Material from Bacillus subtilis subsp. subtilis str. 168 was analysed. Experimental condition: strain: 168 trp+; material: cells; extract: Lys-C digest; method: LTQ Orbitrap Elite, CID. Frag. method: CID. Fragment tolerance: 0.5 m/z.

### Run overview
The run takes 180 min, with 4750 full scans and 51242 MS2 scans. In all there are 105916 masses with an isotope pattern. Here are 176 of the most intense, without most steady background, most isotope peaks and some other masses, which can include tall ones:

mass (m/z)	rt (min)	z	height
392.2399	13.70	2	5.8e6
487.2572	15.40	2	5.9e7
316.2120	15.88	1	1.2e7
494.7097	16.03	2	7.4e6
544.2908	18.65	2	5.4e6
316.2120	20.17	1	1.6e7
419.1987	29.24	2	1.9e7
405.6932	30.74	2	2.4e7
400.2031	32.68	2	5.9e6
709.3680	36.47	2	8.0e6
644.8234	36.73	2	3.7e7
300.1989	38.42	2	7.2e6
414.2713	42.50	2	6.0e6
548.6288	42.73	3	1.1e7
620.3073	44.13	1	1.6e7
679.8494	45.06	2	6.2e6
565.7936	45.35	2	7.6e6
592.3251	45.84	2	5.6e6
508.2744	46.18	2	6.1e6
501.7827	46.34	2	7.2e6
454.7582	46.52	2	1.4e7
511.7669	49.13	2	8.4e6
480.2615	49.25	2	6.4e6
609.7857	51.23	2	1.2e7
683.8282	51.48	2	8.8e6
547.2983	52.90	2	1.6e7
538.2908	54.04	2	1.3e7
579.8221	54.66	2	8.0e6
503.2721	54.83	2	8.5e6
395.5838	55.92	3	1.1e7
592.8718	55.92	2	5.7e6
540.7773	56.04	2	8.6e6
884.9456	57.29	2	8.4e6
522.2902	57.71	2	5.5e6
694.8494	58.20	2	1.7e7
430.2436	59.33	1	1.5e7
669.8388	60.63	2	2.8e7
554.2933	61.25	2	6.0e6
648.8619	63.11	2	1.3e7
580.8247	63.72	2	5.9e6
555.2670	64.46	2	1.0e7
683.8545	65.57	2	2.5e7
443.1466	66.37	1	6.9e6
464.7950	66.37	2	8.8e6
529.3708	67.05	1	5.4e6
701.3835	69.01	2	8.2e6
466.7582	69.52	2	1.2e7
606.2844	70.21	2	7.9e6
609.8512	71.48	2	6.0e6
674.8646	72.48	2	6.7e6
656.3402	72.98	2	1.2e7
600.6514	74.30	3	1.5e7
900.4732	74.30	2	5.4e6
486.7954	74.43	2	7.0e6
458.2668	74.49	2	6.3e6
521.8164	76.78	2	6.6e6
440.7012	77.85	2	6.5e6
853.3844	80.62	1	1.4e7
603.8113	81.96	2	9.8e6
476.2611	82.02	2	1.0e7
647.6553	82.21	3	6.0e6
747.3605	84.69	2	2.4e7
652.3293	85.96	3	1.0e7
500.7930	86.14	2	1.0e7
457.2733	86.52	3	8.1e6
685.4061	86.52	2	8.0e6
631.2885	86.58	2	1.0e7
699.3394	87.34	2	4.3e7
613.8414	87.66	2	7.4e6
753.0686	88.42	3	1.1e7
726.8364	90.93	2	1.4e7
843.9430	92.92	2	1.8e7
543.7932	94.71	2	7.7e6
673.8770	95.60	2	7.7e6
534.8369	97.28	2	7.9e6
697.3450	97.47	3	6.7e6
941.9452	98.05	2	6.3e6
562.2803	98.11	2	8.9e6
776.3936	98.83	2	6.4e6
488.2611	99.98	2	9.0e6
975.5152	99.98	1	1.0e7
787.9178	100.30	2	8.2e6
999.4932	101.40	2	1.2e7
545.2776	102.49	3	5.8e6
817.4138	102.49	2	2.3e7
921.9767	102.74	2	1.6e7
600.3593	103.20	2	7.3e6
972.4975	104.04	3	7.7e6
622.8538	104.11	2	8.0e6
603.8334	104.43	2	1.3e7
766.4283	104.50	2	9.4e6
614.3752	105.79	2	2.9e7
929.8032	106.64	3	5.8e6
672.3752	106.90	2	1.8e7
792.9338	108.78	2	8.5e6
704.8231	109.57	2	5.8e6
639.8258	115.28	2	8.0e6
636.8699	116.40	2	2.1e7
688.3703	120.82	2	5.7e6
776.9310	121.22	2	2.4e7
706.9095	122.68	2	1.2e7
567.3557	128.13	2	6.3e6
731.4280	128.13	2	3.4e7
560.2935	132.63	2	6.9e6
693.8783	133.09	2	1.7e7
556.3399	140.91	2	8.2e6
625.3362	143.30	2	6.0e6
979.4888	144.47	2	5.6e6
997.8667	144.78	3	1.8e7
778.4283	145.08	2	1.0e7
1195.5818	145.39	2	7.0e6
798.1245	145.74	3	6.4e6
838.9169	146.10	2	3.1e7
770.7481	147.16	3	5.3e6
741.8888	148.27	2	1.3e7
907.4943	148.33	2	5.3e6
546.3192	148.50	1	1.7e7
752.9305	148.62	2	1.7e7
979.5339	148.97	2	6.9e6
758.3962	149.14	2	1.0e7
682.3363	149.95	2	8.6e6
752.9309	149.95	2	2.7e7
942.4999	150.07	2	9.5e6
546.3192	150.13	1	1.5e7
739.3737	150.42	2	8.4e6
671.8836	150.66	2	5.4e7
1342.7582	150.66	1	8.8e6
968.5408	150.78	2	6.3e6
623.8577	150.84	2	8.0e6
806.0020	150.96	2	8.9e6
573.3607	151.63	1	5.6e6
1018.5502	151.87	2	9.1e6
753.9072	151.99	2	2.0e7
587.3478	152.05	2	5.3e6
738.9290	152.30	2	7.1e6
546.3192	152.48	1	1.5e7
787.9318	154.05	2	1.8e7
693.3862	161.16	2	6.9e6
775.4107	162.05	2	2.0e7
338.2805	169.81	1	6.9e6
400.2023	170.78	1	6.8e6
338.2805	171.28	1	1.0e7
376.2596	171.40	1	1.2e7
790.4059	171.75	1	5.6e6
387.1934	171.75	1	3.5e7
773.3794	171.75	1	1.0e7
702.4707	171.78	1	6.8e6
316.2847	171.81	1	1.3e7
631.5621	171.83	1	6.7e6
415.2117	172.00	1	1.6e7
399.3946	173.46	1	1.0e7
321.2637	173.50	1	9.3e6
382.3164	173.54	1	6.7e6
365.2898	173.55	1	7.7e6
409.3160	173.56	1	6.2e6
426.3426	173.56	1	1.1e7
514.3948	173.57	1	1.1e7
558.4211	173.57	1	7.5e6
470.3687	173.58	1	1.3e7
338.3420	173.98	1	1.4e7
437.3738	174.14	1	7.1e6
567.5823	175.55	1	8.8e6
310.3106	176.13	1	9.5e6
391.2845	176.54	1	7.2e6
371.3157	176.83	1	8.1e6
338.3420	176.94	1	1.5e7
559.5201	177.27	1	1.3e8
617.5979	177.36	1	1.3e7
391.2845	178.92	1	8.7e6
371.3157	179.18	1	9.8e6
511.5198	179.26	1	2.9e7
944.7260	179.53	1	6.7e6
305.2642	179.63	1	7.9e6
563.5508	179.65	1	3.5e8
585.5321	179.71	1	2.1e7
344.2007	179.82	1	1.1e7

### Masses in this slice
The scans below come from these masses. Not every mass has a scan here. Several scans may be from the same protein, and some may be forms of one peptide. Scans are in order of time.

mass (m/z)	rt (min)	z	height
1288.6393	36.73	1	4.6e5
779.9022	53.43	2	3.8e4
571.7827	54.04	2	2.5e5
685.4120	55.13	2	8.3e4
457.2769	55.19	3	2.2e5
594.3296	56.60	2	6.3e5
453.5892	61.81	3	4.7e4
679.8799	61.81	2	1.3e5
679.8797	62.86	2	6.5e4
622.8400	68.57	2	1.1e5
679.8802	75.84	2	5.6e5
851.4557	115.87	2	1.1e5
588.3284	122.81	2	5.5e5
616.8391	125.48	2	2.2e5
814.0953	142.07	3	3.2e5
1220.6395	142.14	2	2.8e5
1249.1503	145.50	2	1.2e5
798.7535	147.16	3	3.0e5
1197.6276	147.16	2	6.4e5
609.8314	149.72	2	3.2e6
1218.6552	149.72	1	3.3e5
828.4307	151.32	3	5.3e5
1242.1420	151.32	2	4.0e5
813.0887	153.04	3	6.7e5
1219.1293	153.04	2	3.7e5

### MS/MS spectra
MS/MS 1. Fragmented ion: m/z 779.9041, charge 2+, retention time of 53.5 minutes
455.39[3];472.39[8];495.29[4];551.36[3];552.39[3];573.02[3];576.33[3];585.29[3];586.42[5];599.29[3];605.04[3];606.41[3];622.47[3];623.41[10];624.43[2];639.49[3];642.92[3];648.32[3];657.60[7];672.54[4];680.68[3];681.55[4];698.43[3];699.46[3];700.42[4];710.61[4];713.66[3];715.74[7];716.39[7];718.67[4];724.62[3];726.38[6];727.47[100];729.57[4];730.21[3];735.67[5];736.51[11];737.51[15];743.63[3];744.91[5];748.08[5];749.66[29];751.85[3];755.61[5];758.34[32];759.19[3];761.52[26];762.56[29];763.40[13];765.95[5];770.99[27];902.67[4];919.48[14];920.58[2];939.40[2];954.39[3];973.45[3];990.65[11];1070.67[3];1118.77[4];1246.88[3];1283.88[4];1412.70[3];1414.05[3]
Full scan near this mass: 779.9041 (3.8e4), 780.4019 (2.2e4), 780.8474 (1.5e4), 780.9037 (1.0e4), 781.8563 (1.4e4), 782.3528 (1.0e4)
Assigned peaks:
mz,ion
472.39,y4
586.42,y5 +N
657.60,y6 +A
919.48,y8 +FD
990.65,y9 +A
1118.77,y10 +Q
1246.88,y11 +Q
455.39,y4-NH3
639.49,y6-H2O
551.36,b5-H2O
622.47,b6-H2O
623.41,b6-NH3
1070.67,b10-NH3
770.99,precursor-H2O²⁺
624.43,b6-NH3 13C
920.58,y8 13C
Assignment: QALQQAFDANPGK(+43.01)K - weak; alternatively QALQQAFDANPGKK(+43.01) - very weak
Localization is not certain.
From: Uncharacterized protein YqkB (yqkB, P54565), if the peptide is right

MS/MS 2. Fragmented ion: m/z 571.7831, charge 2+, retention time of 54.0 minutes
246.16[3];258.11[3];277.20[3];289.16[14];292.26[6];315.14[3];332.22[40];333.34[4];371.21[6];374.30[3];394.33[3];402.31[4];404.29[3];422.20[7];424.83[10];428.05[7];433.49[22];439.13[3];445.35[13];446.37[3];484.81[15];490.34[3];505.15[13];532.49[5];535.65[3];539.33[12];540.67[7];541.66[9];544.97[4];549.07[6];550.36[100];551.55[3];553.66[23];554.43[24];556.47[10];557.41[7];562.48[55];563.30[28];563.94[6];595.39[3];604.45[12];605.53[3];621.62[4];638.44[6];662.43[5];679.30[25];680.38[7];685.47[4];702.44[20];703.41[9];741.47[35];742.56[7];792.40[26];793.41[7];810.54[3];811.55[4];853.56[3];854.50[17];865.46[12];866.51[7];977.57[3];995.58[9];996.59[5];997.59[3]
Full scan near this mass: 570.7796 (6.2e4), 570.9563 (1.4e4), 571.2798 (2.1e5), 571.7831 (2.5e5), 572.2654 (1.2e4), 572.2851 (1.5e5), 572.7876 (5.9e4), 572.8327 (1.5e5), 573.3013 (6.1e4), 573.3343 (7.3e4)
Assigned peaks:
mz,ion
404.29,y4
604.45,y6 +VT
741.47,y7 +H
854.50,y8 +I
484.81,y9²⁺ +N
402.31,b3 +(+43.01)-MNI
539.33,b4 +H
638.44,b5 +V
374.30,a3
289.16,b2 or y3
562.48,precursor-H2O²⁺
605.53,y6 13C
742.56,y7 13C
Assignment: (+43.01)-MNIHVTDAAK - strong
From: Uncharacterized protein YqkB (yqkB, P54565)

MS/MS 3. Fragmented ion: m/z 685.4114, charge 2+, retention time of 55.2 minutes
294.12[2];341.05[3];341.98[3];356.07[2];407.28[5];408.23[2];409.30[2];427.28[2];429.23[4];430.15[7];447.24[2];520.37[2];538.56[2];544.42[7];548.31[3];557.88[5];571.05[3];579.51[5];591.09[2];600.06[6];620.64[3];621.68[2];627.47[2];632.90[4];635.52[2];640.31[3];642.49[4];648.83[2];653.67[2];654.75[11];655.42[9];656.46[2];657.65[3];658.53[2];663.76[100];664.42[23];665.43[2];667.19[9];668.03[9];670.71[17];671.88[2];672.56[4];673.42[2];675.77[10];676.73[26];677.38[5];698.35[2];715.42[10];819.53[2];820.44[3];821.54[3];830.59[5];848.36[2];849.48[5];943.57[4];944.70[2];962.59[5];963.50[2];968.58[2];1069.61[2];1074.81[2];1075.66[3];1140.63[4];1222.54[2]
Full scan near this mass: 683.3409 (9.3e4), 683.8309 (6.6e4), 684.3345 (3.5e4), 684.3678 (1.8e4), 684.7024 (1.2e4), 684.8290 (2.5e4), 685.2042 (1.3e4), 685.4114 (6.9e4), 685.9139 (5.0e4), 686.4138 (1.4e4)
Assigned peaks:
mz,ion
544.42,y5
715.42,y6 +K(+43.01)
830.59,y7 +D
943.57,y8 +L
579.51,y10²⁺ +TL
427.28,b4
655.42,b6 +LD
429.23,y4-H2O
1140.63,y10-NH3
676.73,precursor-H2O²⁺
656.46,b6 13C
944.70,y8 13C
Assignment: IVTLLDK(+43.01)PSGRK - moderate
From: Hypoxanthine-guanine phosphoribosyltransferase (hprT, P37472), if the peptide is right

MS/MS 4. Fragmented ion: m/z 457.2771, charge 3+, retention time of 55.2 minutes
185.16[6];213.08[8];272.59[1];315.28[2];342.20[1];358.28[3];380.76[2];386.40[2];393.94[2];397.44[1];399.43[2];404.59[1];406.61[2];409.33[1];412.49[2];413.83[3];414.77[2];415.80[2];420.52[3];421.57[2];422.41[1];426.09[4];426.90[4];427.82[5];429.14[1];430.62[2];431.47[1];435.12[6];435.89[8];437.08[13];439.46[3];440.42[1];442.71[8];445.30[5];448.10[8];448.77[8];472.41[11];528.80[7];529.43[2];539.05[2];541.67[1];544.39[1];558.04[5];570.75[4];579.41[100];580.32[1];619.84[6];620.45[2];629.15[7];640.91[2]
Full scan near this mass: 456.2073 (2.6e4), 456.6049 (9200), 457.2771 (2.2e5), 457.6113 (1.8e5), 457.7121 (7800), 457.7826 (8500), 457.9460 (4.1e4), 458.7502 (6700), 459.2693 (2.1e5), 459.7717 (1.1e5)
Assigned peaks:
mz,ion
358.28,y6²⁺
415.80,y7²⁺ +D
472.41,y8²⁺ +L
528.80,y9²⁺ +L
579.41,y10²⁺ +T
629.15,y11²⁺ +V
213.08,b2 +IV
185.16,a2
Assignment: IVTLLDK(+43.01)PSGRK - strong
From: Hypoxanthine-guanine phosphoribosyltransferase (hprT, P37472)

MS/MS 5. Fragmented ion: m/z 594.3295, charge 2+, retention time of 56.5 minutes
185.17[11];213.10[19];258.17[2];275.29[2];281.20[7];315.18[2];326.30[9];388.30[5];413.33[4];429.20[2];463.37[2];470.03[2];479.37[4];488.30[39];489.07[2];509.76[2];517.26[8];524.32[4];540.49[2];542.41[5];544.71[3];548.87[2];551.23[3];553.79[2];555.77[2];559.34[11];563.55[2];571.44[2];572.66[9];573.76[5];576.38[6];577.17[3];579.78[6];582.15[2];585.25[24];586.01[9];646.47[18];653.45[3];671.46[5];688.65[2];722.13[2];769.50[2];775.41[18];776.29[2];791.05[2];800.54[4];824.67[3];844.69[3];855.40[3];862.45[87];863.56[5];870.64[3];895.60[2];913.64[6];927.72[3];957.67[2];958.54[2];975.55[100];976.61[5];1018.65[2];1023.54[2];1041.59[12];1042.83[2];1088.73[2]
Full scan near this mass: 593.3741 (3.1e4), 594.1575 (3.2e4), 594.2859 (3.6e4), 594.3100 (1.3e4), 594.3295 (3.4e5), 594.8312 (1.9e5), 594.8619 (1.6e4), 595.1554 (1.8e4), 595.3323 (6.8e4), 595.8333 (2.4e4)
Assigned peaks:
mz,ion
275.29,y2 +QK
388.30,y3 +I
517.26,y4 +E
646.47,y5 +E
775.41,y6 +E
862.45,y7 +S
975.55,y8 +I
488.30,y8²⁺
1088.73,y9 +L
213.10,b2 +VL
326.30,b3 +I
413.33,b4 +S
542.41,b5 +E
671.46,b6 +E
800.54,b7 +E
913.64,b8 +I
1041.59,b9 +Q
524.32,b5-H2O
653.45,b6-H2O
895.60,b8-H2O
1023.54,b9-H2O
185.17,a2
585.25,precursor-H2O²⁺
776.29,y6 13C
863.56,y7 13C
976.61,y8 13C
Assignment: VLISEEEIQK - very strong
From: Hypoxanthine-guanine phosphoribosyltransferase (hprT, P37472)

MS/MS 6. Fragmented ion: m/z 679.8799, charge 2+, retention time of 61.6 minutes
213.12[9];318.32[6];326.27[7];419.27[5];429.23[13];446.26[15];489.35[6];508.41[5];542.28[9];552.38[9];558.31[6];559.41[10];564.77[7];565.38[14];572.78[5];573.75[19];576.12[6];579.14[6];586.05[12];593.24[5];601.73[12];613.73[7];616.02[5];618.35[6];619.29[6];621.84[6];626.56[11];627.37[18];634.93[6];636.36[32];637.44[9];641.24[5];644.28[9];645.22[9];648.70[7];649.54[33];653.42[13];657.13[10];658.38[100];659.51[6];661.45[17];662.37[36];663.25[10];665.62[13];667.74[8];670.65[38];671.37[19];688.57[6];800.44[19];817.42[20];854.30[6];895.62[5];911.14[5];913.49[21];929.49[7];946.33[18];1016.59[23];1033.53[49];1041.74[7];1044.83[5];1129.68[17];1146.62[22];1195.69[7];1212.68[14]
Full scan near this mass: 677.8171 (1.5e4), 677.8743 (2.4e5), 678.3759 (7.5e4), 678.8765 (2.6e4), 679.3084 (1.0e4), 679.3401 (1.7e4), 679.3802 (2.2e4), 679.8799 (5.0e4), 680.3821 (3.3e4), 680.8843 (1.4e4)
Against scan 5, the neutral mass is about 171.10 Da heavier. Recurring here: that scan's b2, b3, b5, b7 and b8. Shifted by that mass: scan 5's b9 to 1212.68 (b10 here), y2 to 446.26 (y3 here), y3 to 559.41 (y4 here), y5 to 817.42 (y6 here), y7 to 1033.53 (y8 here).
Assigned peaks:
mz,ion
318.32,y2 +K(+43.01)K
446.26,y3 +Q
559.41,y4 +I
817.42,y6 +EE
1033.53,y8 +SE
1146.62,y9 +I
573.75,y9²⁺
213.12,b2 +VL
326.27,b3 +I
542.28,b5 +SE
800.44,b7 +EE
913.49,b8 +I
1212.68,b10 +QK(+43.01)
429.23,y3-NH3
929.49,y7-NH3
1016.59,y8-NH3
1129.68,y9-NH3
564.77,y9-H2O²⁺
653.42,b6-H2O
895.62,b8-H2O
1195.69,b10-NH3
670.65,precursor-H2O²⁺
Assignment: VLISEEEIQK(+43.01)K - strong
From: Hypoxanthine-guanine phosphoribosyltransferase (hprT, P37472)

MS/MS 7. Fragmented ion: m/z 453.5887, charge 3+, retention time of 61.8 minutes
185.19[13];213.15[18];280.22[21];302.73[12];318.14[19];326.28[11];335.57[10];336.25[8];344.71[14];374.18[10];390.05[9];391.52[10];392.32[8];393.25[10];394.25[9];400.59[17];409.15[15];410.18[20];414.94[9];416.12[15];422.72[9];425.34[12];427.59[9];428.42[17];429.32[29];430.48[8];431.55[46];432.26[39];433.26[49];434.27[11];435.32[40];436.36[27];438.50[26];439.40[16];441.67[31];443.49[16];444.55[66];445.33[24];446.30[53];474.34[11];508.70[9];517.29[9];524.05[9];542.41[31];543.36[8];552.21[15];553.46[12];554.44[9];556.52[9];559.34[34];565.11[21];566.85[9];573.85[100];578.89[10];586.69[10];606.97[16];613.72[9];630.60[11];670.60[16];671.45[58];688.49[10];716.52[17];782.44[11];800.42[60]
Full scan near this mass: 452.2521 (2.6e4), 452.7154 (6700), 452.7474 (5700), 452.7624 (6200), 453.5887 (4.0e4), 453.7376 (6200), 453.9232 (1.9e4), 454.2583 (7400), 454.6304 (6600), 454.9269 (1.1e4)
Same neutral mass as scan 6, at another charge and at about the same time. Recurring here: that scan's b2, b3, b5, b7, y2, y3, y4 and y9²⁺.
Assigned peaks:
mz,ion
318.14,y2 +K(+43.01)K
446.30,y3 +Q
559.34,y4 +I
688.49,y5 +E
344.71,y5²⁺
409.15,y6²⁺ +E
517.29,y8²⁺ +SE
573.85,y9²⁺ +I
630.60,y10²⁺ +L
213.15,b2 +VL
326.28,b3 +I
542.41,b5 +SE
671.45,b6 +E
800.42,b7 +E
606.97,b10²⁺ +IQK(+43.01)
782.44,b7-H2O
185.19,a2
543.36,b5 13C
Assignment: VLISEEEIQK(+43.01)K - strong
From: Hypoxanthine-guanine phosphoribosyltransferase (hprT, P37472)

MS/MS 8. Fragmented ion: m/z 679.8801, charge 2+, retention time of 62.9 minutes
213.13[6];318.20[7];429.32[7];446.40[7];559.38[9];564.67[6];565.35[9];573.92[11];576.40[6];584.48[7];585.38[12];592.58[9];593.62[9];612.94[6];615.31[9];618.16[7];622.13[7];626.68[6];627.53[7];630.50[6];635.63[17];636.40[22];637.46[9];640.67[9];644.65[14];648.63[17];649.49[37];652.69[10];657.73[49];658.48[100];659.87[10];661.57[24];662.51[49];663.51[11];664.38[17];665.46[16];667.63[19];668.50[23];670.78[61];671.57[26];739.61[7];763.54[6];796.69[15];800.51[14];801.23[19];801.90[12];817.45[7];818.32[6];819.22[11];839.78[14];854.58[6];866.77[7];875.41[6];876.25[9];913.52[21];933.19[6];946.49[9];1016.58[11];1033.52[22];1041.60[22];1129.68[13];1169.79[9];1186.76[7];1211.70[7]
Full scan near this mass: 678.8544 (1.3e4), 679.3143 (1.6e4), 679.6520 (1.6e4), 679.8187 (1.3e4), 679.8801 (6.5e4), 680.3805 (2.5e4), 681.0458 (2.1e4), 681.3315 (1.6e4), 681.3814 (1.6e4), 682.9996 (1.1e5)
Assigned peaks: no assignments
Assignment: unidentified

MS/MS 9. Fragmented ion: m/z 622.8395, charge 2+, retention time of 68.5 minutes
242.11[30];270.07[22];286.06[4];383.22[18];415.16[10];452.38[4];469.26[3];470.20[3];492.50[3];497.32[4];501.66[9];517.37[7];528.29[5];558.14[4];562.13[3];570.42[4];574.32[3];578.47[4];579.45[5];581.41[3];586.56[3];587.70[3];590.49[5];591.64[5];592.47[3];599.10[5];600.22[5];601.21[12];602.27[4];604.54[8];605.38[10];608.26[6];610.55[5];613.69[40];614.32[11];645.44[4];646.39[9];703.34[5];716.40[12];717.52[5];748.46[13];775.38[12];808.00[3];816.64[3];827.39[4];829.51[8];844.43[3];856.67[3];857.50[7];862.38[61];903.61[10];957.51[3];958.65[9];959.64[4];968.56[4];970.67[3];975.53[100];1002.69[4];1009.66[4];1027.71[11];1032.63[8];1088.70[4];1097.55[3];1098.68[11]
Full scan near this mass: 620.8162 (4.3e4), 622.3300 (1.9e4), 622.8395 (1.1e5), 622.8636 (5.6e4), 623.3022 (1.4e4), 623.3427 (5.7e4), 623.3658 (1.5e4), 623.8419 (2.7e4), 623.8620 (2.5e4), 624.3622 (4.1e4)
Relative to scan 5, this peptide measures about 57.02 Da heavier. Shared peaks include that scan's y4, y5, y6, y7, y8 and y9. Moved by the same mass: that scan's b2 to 270.07, b3 to 383.22, b7 to 857.50, b8 to 970.67, b9 to 1098.68.
Assigned peaks:
mz,ion
517.37,y4
646.39,y5 +E
775.38,y6 +E
862.38,y7 +S
975.53,y8 +I
1088.70,y9 +L
270.07,b2 +(+57.02)-VL
383.22,b3 +I
857.50,b7
970.67,b8 +I
1098.68,b9 +Q
844.43,y7-H2O
957.51,y8-H2O
452.38,b4-H2O
581.41,b5-H2O
242.11,a2
613.69,precursor-H2O²⁺
Assignment: (+57.02)-VLISEEEIQK - moderate
From: Hypoxanthine-guanine phosphoribosyltransferase (hprT, P37472), if the peptide is right

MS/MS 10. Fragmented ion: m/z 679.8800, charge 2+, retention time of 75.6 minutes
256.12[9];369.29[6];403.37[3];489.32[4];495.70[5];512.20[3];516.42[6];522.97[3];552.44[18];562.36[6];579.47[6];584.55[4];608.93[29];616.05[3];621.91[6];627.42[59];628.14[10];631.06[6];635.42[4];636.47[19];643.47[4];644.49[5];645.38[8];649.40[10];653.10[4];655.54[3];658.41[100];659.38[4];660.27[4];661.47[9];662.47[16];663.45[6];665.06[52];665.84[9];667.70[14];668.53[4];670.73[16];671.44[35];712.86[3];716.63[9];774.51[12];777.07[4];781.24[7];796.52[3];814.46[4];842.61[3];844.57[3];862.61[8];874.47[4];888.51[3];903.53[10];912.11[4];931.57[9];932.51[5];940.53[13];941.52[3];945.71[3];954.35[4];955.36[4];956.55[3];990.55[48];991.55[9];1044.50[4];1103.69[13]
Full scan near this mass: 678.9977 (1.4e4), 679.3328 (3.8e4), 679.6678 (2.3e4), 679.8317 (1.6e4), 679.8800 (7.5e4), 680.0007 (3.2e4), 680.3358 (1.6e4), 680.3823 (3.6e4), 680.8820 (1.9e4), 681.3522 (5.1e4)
Assigned peaks:
mz,ion
403.37,y3 +QKK
516.42,y4 +I
645.38,y5 +E
774.51,y6 +E
903.53,y7 +E
990.55,y8 +S
1103.69,y9 +I
552.44,y9²⁺
608.93,y10²⁺ +L
256.12,b2 +(+43.01)-VL
369.29,b3 +I
956.55,b8
627.42,y5-H2O
670.73,precursor-H2O²⁺
991.55,y8 13C
Assignment: (+43.01)-VLISEEEIQKK - strong
From: Hypoxanthine-guanine phosphoribosyltransferase (hprT, P37472)

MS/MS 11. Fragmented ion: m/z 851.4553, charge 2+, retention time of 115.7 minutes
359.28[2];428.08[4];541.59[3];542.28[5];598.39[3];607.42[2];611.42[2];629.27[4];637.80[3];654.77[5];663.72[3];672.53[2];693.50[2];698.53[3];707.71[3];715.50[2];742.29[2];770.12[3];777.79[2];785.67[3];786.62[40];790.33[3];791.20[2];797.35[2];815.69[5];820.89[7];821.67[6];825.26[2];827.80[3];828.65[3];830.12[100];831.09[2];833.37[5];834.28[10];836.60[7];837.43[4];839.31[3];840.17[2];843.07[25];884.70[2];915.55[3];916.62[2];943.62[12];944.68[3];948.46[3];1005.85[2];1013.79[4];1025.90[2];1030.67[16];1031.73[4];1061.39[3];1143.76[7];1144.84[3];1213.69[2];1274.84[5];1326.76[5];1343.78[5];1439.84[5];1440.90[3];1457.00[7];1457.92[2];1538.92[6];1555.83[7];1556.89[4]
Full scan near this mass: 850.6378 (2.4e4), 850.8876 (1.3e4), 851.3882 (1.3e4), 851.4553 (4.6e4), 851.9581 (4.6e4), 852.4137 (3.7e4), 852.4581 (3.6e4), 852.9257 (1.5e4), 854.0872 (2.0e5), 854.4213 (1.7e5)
Assigned peaks:
mz,ion
359.28,y3 +LVK
943.62,y8
1030.67,y9 +S
1274.84,y11 +ML
786.62,y14²⁺ +PAE
1343.78,b12
1555.83,b14 +LV
1213.69,b11-NH3
1326.76,b12-NH3
1439.84,b13-NH3
1538.92,b14-NH3
944.68,y8 13C
1031.73,y9 13C
1440.90,b13-NH3 13C
1556.89,b14 13C
Assignment: (+43.01)-SPAEMLSPRMSILVK - strong
From: Uncharacterized protein YqkB (yqkB, P54565)

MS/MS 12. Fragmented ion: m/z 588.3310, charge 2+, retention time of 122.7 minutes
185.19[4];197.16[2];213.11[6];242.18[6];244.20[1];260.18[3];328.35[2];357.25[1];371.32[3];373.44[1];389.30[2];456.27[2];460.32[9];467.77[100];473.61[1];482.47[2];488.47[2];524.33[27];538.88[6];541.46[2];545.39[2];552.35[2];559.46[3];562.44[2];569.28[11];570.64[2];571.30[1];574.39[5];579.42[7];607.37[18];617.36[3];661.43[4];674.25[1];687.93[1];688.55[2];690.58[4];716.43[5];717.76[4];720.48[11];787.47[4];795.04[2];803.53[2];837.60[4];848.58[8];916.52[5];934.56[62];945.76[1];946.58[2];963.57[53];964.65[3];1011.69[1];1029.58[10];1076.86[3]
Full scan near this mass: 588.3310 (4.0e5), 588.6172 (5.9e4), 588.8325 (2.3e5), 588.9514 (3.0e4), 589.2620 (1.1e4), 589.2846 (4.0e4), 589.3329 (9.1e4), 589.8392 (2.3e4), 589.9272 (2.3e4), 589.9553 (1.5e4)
Assigned peaks:
mz,ion
260.18,y2 +IK
488.47,y4 +DL
559.46,y5 +A
690.58,y6 +M
837.60,y7 +F
934.56,y8 +P
467.77,y8²⁺
524.33,y9²⁺ +L
242.18,b3 +GAL
617.36,b6 +PFM
803.53,b8 +AD
1029.58,b10 +LI
541.46,y5-H2O
579.42,precursor-H2O²⁺
Assignment: GALPFMADLIK - very strong
From: Hypoxanthine-guanine phosphoribosyltransferase (hprT, P37472)

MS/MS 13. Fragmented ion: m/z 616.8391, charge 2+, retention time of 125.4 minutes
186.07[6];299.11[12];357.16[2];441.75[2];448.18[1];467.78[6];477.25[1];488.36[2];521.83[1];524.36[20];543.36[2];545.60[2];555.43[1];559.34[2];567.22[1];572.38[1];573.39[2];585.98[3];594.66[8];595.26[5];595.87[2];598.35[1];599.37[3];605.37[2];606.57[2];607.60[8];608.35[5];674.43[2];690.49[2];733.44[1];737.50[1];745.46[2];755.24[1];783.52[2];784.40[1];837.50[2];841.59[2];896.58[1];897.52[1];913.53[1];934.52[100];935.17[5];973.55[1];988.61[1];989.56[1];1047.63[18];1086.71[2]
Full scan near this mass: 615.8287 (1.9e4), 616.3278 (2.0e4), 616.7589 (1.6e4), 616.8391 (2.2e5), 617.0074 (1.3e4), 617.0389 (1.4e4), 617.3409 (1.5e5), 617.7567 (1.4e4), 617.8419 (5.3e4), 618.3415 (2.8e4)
Relative to scan 12, this peptide measures about 57.02 Da heavier. Recurring here: that scan's y4, y5, y7, y8, y8²⁺ and y9²⁺. Shifted by that mass: that scan's b3 to 299.11, b6 to 674.43.
Assigned peaks:
mz,ion
488.36,y4
559.34,y5 +A
837.50,y7 +FM
934.52,y8 +P
467.78,y8²⁺
1047.63,y9 +L
524.36,y9²⁺
186.07,b2 +(+57.02)-GA
299.11,b3 +L
543.36,b5 +PF
674.43,b6 +M
745.46,b7 +A
973.55,b9 +DL
607.60,precursor-H2O²⁺
Assignment: (+57.02)-GALPFMADLIK - moderate
From: Hypoxanthine-guanine phosphoribosyltransferase (hprT, P37472), if the peptide is right

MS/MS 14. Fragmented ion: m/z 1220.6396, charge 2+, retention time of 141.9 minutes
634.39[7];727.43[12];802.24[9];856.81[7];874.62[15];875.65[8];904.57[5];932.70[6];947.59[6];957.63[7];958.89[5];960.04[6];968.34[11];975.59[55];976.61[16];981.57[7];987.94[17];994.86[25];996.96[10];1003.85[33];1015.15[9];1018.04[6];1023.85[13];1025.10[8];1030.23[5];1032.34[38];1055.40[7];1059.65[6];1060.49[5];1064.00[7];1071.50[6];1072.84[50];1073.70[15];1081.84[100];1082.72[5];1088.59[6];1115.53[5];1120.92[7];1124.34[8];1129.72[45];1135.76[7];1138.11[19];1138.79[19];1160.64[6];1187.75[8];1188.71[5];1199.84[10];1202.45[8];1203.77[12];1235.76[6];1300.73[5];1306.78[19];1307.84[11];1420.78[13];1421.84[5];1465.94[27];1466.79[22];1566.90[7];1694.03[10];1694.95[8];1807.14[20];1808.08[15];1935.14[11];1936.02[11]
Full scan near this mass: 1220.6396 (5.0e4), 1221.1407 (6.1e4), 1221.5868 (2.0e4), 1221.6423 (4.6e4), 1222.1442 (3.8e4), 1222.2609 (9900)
Assigned peaks:
mz,ion
634.39,y6
1465.94,y13
1566.90,y14 +T
1135.76,y20²⁺
727.43,b7
874.62,b8 +F
975.59,b9 +T
1072.84,b10 +P
1235.76,b11 +Y
1306.78,b12 +A
1420.78,b13 +N
1694.03,b15 +C(+57.02)I
1807.14,b16 +L
1935.14,b17 +Q
968.34,b17²⁺
1003.85,b18²⁺ +A
1032.34,b19²⁺ +G
1081.84,b20²⁺ +V
1187.75,y11-H2O
957.63,b9-H2O
947.59,a9
875.65,b8 13C
976.61,b9 13C
1073.70,b10 13C
1307.84,b12 13C
1421.84,b13 13C
1466.79,y13 13C
1694.95,b15 13C
1808.08,b16 13C
1936.02,b17 13C
Assignment: AVIRTGEFTPYANC(+57.02)ILQAGVLF - very strong
From: D-ribose pyranase (rbsD, P36946)

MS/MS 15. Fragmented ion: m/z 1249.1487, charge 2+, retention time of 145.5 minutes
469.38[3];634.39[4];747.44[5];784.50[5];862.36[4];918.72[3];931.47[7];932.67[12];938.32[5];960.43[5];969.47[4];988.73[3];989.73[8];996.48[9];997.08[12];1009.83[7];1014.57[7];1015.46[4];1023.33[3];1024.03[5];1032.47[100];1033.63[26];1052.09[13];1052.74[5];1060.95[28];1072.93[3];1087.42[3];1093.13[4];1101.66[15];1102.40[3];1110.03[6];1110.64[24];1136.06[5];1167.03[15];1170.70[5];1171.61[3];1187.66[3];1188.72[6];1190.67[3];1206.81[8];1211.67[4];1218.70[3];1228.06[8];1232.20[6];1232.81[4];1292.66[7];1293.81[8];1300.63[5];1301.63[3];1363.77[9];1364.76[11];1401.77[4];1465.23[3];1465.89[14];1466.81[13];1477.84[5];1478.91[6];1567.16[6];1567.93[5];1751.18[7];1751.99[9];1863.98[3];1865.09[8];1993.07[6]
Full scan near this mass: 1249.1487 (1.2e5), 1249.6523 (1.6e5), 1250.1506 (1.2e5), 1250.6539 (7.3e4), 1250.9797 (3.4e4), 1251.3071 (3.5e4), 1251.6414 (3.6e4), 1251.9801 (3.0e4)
Against scan 14, this peptide measures about 57.02 Da heavier. Shared peaks include that scan's y6 and y13. Shifted by that mass: scan 14's b7 to 784.50, b8 to 931.47, b9 to 1032.47, b11 to 1292.66, b12 to 1363.77.
Assigned peaks:
mz,ion
634.39,y6
747.44,y7 +L
1465.89,y13
784.50,b7
931.47,b8 +F
1032.47,b9 +T
1292.66,b11 +PY
1363.77,b12 +A
1477.84,b13 +N
1863.98,b16 +C(+57.02)IL
932.67,b16²⁺
996.48,b17²⁺ +Q
1060.95,b19²⁺ +AG
1167.03,b21²⁺ +VL
1187.66,y11-H2O
1188.72,y11-NH3
1014.57,b9-H2O
469.38,a4
1101.66,a10
1033.63,b9 13C
1466.81,y13 13C
Assignment: (+57.02)-AVIRTGEFTPYANC(+57.02)ILQAGVLF - weak
From: D-ribose pyranase (rbsD, P36946), if the peptide is right

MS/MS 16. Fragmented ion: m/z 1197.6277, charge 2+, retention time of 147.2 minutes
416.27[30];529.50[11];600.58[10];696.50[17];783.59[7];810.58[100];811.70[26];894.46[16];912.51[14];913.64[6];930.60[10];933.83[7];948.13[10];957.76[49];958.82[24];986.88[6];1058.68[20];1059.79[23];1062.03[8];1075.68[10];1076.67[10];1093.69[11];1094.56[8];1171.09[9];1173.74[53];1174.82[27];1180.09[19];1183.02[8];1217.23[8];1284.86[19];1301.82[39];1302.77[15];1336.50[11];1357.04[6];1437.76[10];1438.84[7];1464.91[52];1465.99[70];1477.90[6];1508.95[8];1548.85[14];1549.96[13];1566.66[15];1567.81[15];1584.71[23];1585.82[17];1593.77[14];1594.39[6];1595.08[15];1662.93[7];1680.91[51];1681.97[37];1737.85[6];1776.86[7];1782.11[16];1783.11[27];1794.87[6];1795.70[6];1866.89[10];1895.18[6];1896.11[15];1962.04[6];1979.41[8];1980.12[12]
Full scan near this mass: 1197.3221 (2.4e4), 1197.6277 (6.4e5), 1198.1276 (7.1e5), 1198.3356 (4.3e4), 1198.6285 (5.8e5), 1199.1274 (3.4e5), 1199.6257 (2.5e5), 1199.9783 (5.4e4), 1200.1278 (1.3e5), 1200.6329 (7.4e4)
Assigned peaks:
mz,ion
416.27,y4
529.50,y5 +I
600.58,y6 +A
810.58,y8 +PL
957.76,y9 +F
1058.68,y10 +T
1173.74,y11 +D
1301.82,y12 +Q
1464.91,y13 +Y
1593.77,y14 +E
1680.91,y15 +S
1782.11,y16 +T
1895.18,y17 +L
948.13,y17²⁺
1076.67,y20²⁺ +GAE
930.60,b9
1093.69,b10 +Y
1336.50,b12 +QD
1437.76,b13 +T
1584.71,b14 +F
1794.87,b16 +PL
1284.86,y12-NH3
1662.93,y15-H2O
783.59,b8-H2O
912.51,b9-H2O
1075.68,b10-H2O
1566.66,b14-H2O
1776.86,b16-H2O
1962.04,b18-NH3
696.50,y7-NH3 or b7-H2O
811.70,y8 13C
913.64,b9-H2O 13C
958.82,y9 13C
1094.56,b10 13C
1174.82,y11 13C
1302.77,y12 13C
1438.84,b13 13C
1567.81,b14-H2O 13C
1585.82,b14 13C
1681.97,y15 13C
1795.70,b16 13C
Assignment: ELGAELTSEYQDTFPLAIGVLK - very strong
From: Hypoxanthine-guanine phosphoribosyltransferase (hprT, P37472)

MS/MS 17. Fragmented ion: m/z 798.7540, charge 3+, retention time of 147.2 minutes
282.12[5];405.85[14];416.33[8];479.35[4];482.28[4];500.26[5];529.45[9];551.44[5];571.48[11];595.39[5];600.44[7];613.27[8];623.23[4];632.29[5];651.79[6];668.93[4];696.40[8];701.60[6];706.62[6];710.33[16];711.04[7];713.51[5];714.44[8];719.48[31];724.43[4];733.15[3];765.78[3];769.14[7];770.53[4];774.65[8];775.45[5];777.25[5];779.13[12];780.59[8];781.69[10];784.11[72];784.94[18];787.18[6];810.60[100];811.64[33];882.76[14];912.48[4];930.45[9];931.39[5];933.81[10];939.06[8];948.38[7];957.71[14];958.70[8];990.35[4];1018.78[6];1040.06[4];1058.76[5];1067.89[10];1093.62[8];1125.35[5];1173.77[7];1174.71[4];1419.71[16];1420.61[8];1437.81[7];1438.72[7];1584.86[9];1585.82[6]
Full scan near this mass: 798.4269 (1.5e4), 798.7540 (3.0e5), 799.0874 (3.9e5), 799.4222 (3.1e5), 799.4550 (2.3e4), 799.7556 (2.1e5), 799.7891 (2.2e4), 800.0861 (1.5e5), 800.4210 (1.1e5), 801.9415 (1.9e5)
The same neutral mass as scan 16, at another charge and at about the same time. The peaks in common include scan 16's b14, y4, y5, y6, y8, y9, y10 and y11.
Assigned peaks:
mz,ion
416.33,y4
529.45,y5 +I
600.44,y6 +A
713.51,y7 +L
810.60,y8 +P
405.85,y8²⁺
957.71,y9 +F
479.35,y9²⁺
1058.76,y10 +T
1173.77,y11 +D
733.15,y13²⁺ +YQ
500.26,b5
613.27,b6 +L
714.44,b7 +T
930.45,b9 +SE
1093.62,b10 +Y
668.93,b12²⁺ +QD
1437.81,b13 +T
719.48,b13²⁺
1584.86,b14 +F
933.81,b17²⁺ +PLA
1018.78,b19²⁺ +IG
882.76,y16-H2O²⁺
939.06,y17-H2O²⁺
282.12,b3-H2O
482.28,b5-H2O
595.39,b6-H2O
696.40,b7-H2O
912.48,b9-H2O
1419.71,b13-H2O
710.33,b13-H2O²⁺
784.11,b14-H2O²⁺
1067.89,y20-H2O²⁺ or b20²⁺
811.64,y8 13C
931.39,b9 13C
958.70,y9 13C
1174.71,y11 13C
1420.61,b13-H2O 13C
1438.72,b13 13C
1585.82,b14 13C
Assignment: ELGAELTSEYQDTFPLAIGVLK - very strong
From: Hypoxanthine-guanine phosphoribosyltransferase (hprT, P37472)

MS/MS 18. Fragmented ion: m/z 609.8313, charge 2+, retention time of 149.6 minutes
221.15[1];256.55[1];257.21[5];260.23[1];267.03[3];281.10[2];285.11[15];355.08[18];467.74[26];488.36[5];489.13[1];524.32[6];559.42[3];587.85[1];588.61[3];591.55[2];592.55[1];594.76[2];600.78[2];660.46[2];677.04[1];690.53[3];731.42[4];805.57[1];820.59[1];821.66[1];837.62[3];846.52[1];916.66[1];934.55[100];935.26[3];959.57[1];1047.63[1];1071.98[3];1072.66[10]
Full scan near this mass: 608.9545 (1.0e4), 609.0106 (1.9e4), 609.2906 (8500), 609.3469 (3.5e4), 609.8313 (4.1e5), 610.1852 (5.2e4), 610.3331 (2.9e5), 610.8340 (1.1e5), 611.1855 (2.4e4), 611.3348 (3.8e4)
Compared with scan 12, the neutral mass is about 43.00 Da heavier. Shared peaks include that scan's y2, y4, y5, y6, y7, y8, y8²⁺ and y9²⁺. Shifted by that mass: scan 12's b3 to 285.11, b6 to 660.46, b10 to 1072.66.
Assigned peaks:
mz,ion
260.23,y2 +IK
488.36,y4 +DL
559.42,y5 +A
690.53,y6 +M
837.62,y7 +F
934.55,y8 +P
467.74,y8²⁺
524.32,y9²⁺ +L
285.11,b3 +(+43.01)-GAL
660.46,b6 +PFM
731.42,b7 +A
959.57,b9 +DL
1072.66,b10 +I
257.21,a3
Assignment: (+43.01)-GALPFMADLIK - strong
From: Hypoxanthine-guanine phosphoribosyltransferase (hprT, P37472)

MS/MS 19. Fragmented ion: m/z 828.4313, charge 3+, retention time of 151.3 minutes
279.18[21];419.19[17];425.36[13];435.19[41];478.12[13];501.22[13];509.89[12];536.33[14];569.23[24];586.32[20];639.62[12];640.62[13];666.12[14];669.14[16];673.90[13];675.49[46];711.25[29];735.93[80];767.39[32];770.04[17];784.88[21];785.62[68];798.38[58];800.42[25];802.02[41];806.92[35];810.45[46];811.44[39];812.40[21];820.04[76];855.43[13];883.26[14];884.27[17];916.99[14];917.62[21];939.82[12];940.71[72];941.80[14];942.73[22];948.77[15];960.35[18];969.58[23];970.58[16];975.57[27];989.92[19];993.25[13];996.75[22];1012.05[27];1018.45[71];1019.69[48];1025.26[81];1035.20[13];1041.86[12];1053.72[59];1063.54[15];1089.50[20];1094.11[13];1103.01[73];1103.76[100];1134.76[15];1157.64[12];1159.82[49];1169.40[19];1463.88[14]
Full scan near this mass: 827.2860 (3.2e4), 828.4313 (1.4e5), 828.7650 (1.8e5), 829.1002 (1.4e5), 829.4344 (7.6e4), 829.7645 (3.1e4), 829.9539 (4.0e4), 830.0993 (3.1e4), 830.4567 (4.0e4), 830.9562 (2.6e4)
Against scan 14, this peptide measures about 43.01 Da heavier. Moved by the same mass, divided by the ion's charge: that scan's b8 to 917.62, b9 to 1018.45, b13 to 1463.88, b17²⁺ to 989.92, b18²⁺ to 1025.26.
Assigned peaks:
mz,ion
279.18,y2 +LF
435.19,y4 +GV
1134.76,y10
917.62,b8
1018.45,b9 +T
509.89,b9²⁺
675.49,b12²⁺ +PYA
1463.88,b13 +N
989.92,b17²⁺
1025.26,b18²⁺ +A
1053.72,b19²⁺ +G
1103.01,b20²⁺ +V
1159.82,b21²⁺ +L
1094.11,b20-H2O²⁺
Assignment: (+43.01)-AVIRTGEFTPYANC(+57.02)ILQAGVLF - moderate
From: D-ribose pyranase (rbsD, P36946), if the peptide is right

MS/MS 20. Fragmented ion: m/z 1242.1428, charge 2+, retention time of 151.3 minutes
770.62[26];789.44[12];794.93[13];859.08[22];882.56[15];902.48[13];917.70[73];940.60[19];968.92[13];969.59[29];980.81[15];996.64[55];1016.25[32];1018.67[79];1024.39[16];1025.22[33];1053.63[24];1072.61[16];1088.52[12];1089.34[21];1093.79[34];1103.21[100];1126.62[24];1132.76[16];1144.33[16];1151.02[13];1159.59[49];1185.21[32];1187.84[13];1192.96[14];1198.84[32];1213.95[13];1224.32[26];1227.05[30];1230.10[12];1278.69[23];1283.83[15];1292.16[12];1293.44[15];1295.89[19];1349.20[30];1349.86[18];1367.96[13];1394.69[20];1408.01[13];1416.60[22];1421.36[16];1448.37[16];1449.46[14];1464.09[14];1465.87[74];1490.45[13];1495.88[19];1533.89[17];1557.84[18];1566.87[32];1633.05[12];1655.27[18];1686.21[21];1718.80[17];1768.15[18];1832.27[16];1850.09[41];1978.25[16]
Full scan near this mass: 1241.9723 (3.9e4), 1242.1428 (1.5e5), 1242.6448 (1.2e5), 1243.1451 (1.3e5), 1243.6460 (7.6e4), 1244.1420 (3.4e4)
Compared with scan 14, the neutral mass is about 43.01 Da heavier. The peaks in common include that scan's y13 and y14. Moved by the same mass: that scan's b7 to 770.62, b8 to 917.70, b9 to 1018.67, b11 to 1278.69, b12 to 1349.86.
Assigned peaks:
mz,ion
1465.87,y13
1566.87,y14 +T
1185.21,y21²⁺
770.62,b7
917.70,b8 +F
1018.67,b9 +T
1278.69,b11 +PY
1349.86,b12 +A
1850.09,b16
1978.25,b17 +Q
1025.22,b18²⁺ +A
1103.21,b20²⁺ +GV
1718.80,b15-H2O
Assignment: (+43.01)-AVIRTGEFTPYANC(+57.02)ILQAGVLF - strong
From: D-ribose pyranase (rbsD, P36946)

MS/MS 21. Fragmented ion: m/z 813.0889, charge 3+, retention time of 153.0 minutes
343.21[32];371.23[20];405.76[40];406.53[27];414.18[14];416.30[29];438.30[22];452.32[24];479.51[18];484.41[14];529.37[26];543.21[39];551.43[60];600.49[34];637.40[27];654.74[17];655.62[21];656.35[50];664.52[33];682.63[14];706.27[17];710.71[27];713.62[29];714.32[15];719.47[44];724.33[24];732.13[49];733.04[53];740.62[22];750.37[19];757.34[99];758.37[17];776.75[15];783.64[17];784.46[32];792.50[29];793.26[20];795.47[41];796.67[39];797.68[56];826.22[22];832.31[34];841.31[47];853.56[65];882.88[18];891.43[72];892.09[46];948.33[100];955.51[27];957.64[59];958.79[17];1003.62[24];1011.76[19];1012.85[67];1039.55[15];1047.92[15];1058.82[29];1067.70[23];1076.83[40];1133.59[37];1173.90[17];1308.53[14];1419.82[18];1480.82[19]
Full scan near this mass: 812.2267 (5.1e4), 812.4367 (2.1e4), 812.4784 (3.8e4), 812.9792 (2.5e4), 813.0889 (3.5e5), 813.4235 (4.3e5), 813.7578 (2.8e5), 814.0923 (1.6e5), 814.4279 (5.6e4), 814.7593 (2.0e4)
Against scan 16, this peptide measures about 43.00 Da heavier. Shared peaks include that scan's y4, y5, y6, y9, y10, y17²⁺ and y20²⁺.
Assigned peaks:
mz,ion
416.30,y4
529.37,y5 +I
600.49,y6 +A
713.62,y7 +L
405.76,y8²⁺ +P
957.64,y9 +F
479.51,y9²⁺
1058.82,y10 +T
733.04,y13²⁺ +YQD
797.68,y14²⁺ +E
841.31,y15²⁺ +S
891.43,y16²⁺ +T
948.33,y17²⁺ +L
1012.85,y18²⁺ +E
1047.92,y19²⁺ +A
1076.83,y20²⁺ +G
1133.59,y21²⁺ +L
343.21,b3 +(+43.01)-ELG
414.18,b4 +A
543.21,b5 +E
656.35,b6 +L
757.34,b7 +T
1011.76,b18²⁺
792.50,y8-H2O
1003.62,y18-H2O²⁺
1067.70,y20-H2O²⁺
732.13,b13-H2O²⁺
758.37,b7 13C
958.79,y9 13C
Assignment: (+43.01)-ELGAELTSEYQDTFPLAIGVLK - strong
From: Hypoxanthine-guanine phosphoribosyltransferase (hprT, P37472)

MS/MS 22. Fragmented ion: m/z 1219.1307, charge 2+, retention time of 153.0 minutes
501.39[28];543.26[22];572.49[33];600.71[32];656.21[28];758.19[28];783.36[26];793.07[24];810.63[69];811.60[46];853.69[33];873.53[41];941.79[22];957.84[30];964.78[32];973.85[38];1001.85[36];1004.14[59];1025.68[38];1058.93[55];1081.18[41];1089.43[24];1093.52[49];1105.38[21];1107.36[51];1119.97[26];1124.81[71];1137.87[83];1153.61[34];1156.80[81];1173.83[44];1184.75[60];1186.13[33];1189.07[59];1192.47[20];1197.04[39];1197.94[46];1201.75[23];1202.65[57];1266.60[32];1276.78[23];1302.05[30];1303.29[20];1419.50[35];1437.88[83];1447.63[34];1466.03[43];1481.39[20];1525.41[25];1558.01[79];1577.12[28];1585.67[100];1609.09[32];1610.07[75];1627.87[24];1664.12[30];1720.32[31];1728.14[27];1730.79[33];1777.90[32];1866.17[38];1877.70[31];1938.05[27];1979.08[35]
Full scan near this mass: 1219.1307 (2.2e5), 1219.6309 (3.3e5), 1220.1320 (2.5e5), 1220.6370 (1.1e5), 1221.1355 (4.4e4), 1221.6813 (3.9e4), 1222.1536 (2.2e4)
Assigned peaks:
mz,ion
600.71,y6
810.63,y8 +PL
957.84,y9 +F
1058.93,y10 +T
1173.83,y11 +D
1302.05,y12 +Q
543.26,b5
656.21,b6 +L
973.85,b9 +TSE
1627.87,b14
1577.12,y14-NH3
1664.12,y15-NH3
811.60,y8 13C
Assignment: (+43.01)-ELGAELTSEYQDTFPLAIGVLK - very weak
From: Hypoxanthine-guanine phosphoribosyltransferase (hprT, P37472), if the peptide is right

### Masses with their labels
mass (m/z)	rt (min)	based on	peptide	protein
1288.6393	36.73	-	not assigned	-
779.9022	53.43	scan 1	QALQQAFDANPGK(+43.01)K (uncertain)	yqkB, if the peptide is right
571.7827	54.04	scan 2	(+43.01)-MNIHVTDAAK	yqkB
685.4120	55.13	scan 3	IVTLLDK(+43.01)PSGRK (uncertain)	hprT, if the peptide is right
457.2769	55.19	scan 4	IVTLLDK(+43.01)PSGRK	hprT
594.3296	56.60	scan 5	VLISEEEIQK	hprT
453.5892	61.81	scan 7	VLISEEEIQK(+43.01)K	hprT
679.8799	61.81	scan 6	VLISEEEIQK(+43.01)K	hprT
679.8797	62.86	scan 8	not assigned	-
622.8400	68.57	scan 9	(+57.02)-VLISEEEIQK (uncertain)	hprT, if the peptide is right
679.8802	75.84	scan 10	(+43.01)-VLISEEEIQKK	hprT
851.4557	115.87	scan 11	(+43.01)-SPAEMLSPRMSILVK	yqkB
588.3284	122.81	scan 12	GALPFMADLIK	hprT
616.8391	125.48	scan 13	(+57.02)-GALPFMADLIK (uncertain)	hprT, if the peptide is right
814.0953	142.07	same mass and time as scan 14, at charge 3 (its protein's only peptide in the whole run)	AVIRTGEFTPYANC(+57.02)ILQAGVLF	rbsD (rests on one peptide)
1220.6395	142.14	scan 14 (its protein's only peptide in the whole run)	AVIRTGEFTPYANC(+57.02)ILQAGVLF	rbsD (rests on one peptide)
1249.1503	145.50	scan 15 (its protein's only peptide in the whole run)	(+57.02)-AVIRTGEFTPYANC(+57.02)ILQAGVLF (uncertain)	rbsD, if the peptide is right (rests on one peptide)
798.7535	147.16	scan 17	ELGAELTSEYQDTFPLAIGVLK	hprT
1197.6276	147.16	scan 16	ELGAELTSEYQDTFPLAIGVLK	hprT
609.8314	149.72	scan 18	(+43.01)-GALPFMADLIK	hprT
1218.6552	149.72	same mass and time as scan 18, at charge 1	(+43.01)-GALPFMADLIK	hprT
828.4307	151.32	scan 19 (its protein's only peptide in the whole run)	(+43.01)-AVIRTGEFTPYANC(+57.02)ILQAGVLF (uncertain)	rbsD, if the peptide is right (rests on one peptide)
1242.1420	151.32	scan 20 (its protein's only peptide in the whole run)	(+43.01)-AVIRTGEFTPYANC(+57.02)ILQAGVLF	rbsD (rests on one peptide)
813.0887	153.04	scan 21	(+43.01)-ELGAELTSEYQDTFPLAIGVLK	hprT
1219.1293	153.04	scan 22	(+43.01)-ELGAELTSEYQDTFPLAIGVLK (only a guess)	hprT, if the peptide is right

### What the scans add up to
- Scans 2 and 11: 2 peptides of Uncharacterized protein YqkB (yqkB, P54565). These scans cover residues 1-10 and 93-107 of its 107 residues. Scan 1 may belong here too.
- Scans 4, 5, 6, 7, 10, 12, 16, 17, 18 and 21: 5 peptides of Hypoxanthine-guanine phosphoribosyltransferase (hprT, P37472). These scans cover residues 9-19, 22-54 and 125-136 of its 180 residues. Scans 3, 9, 13 and 22 may belong here too.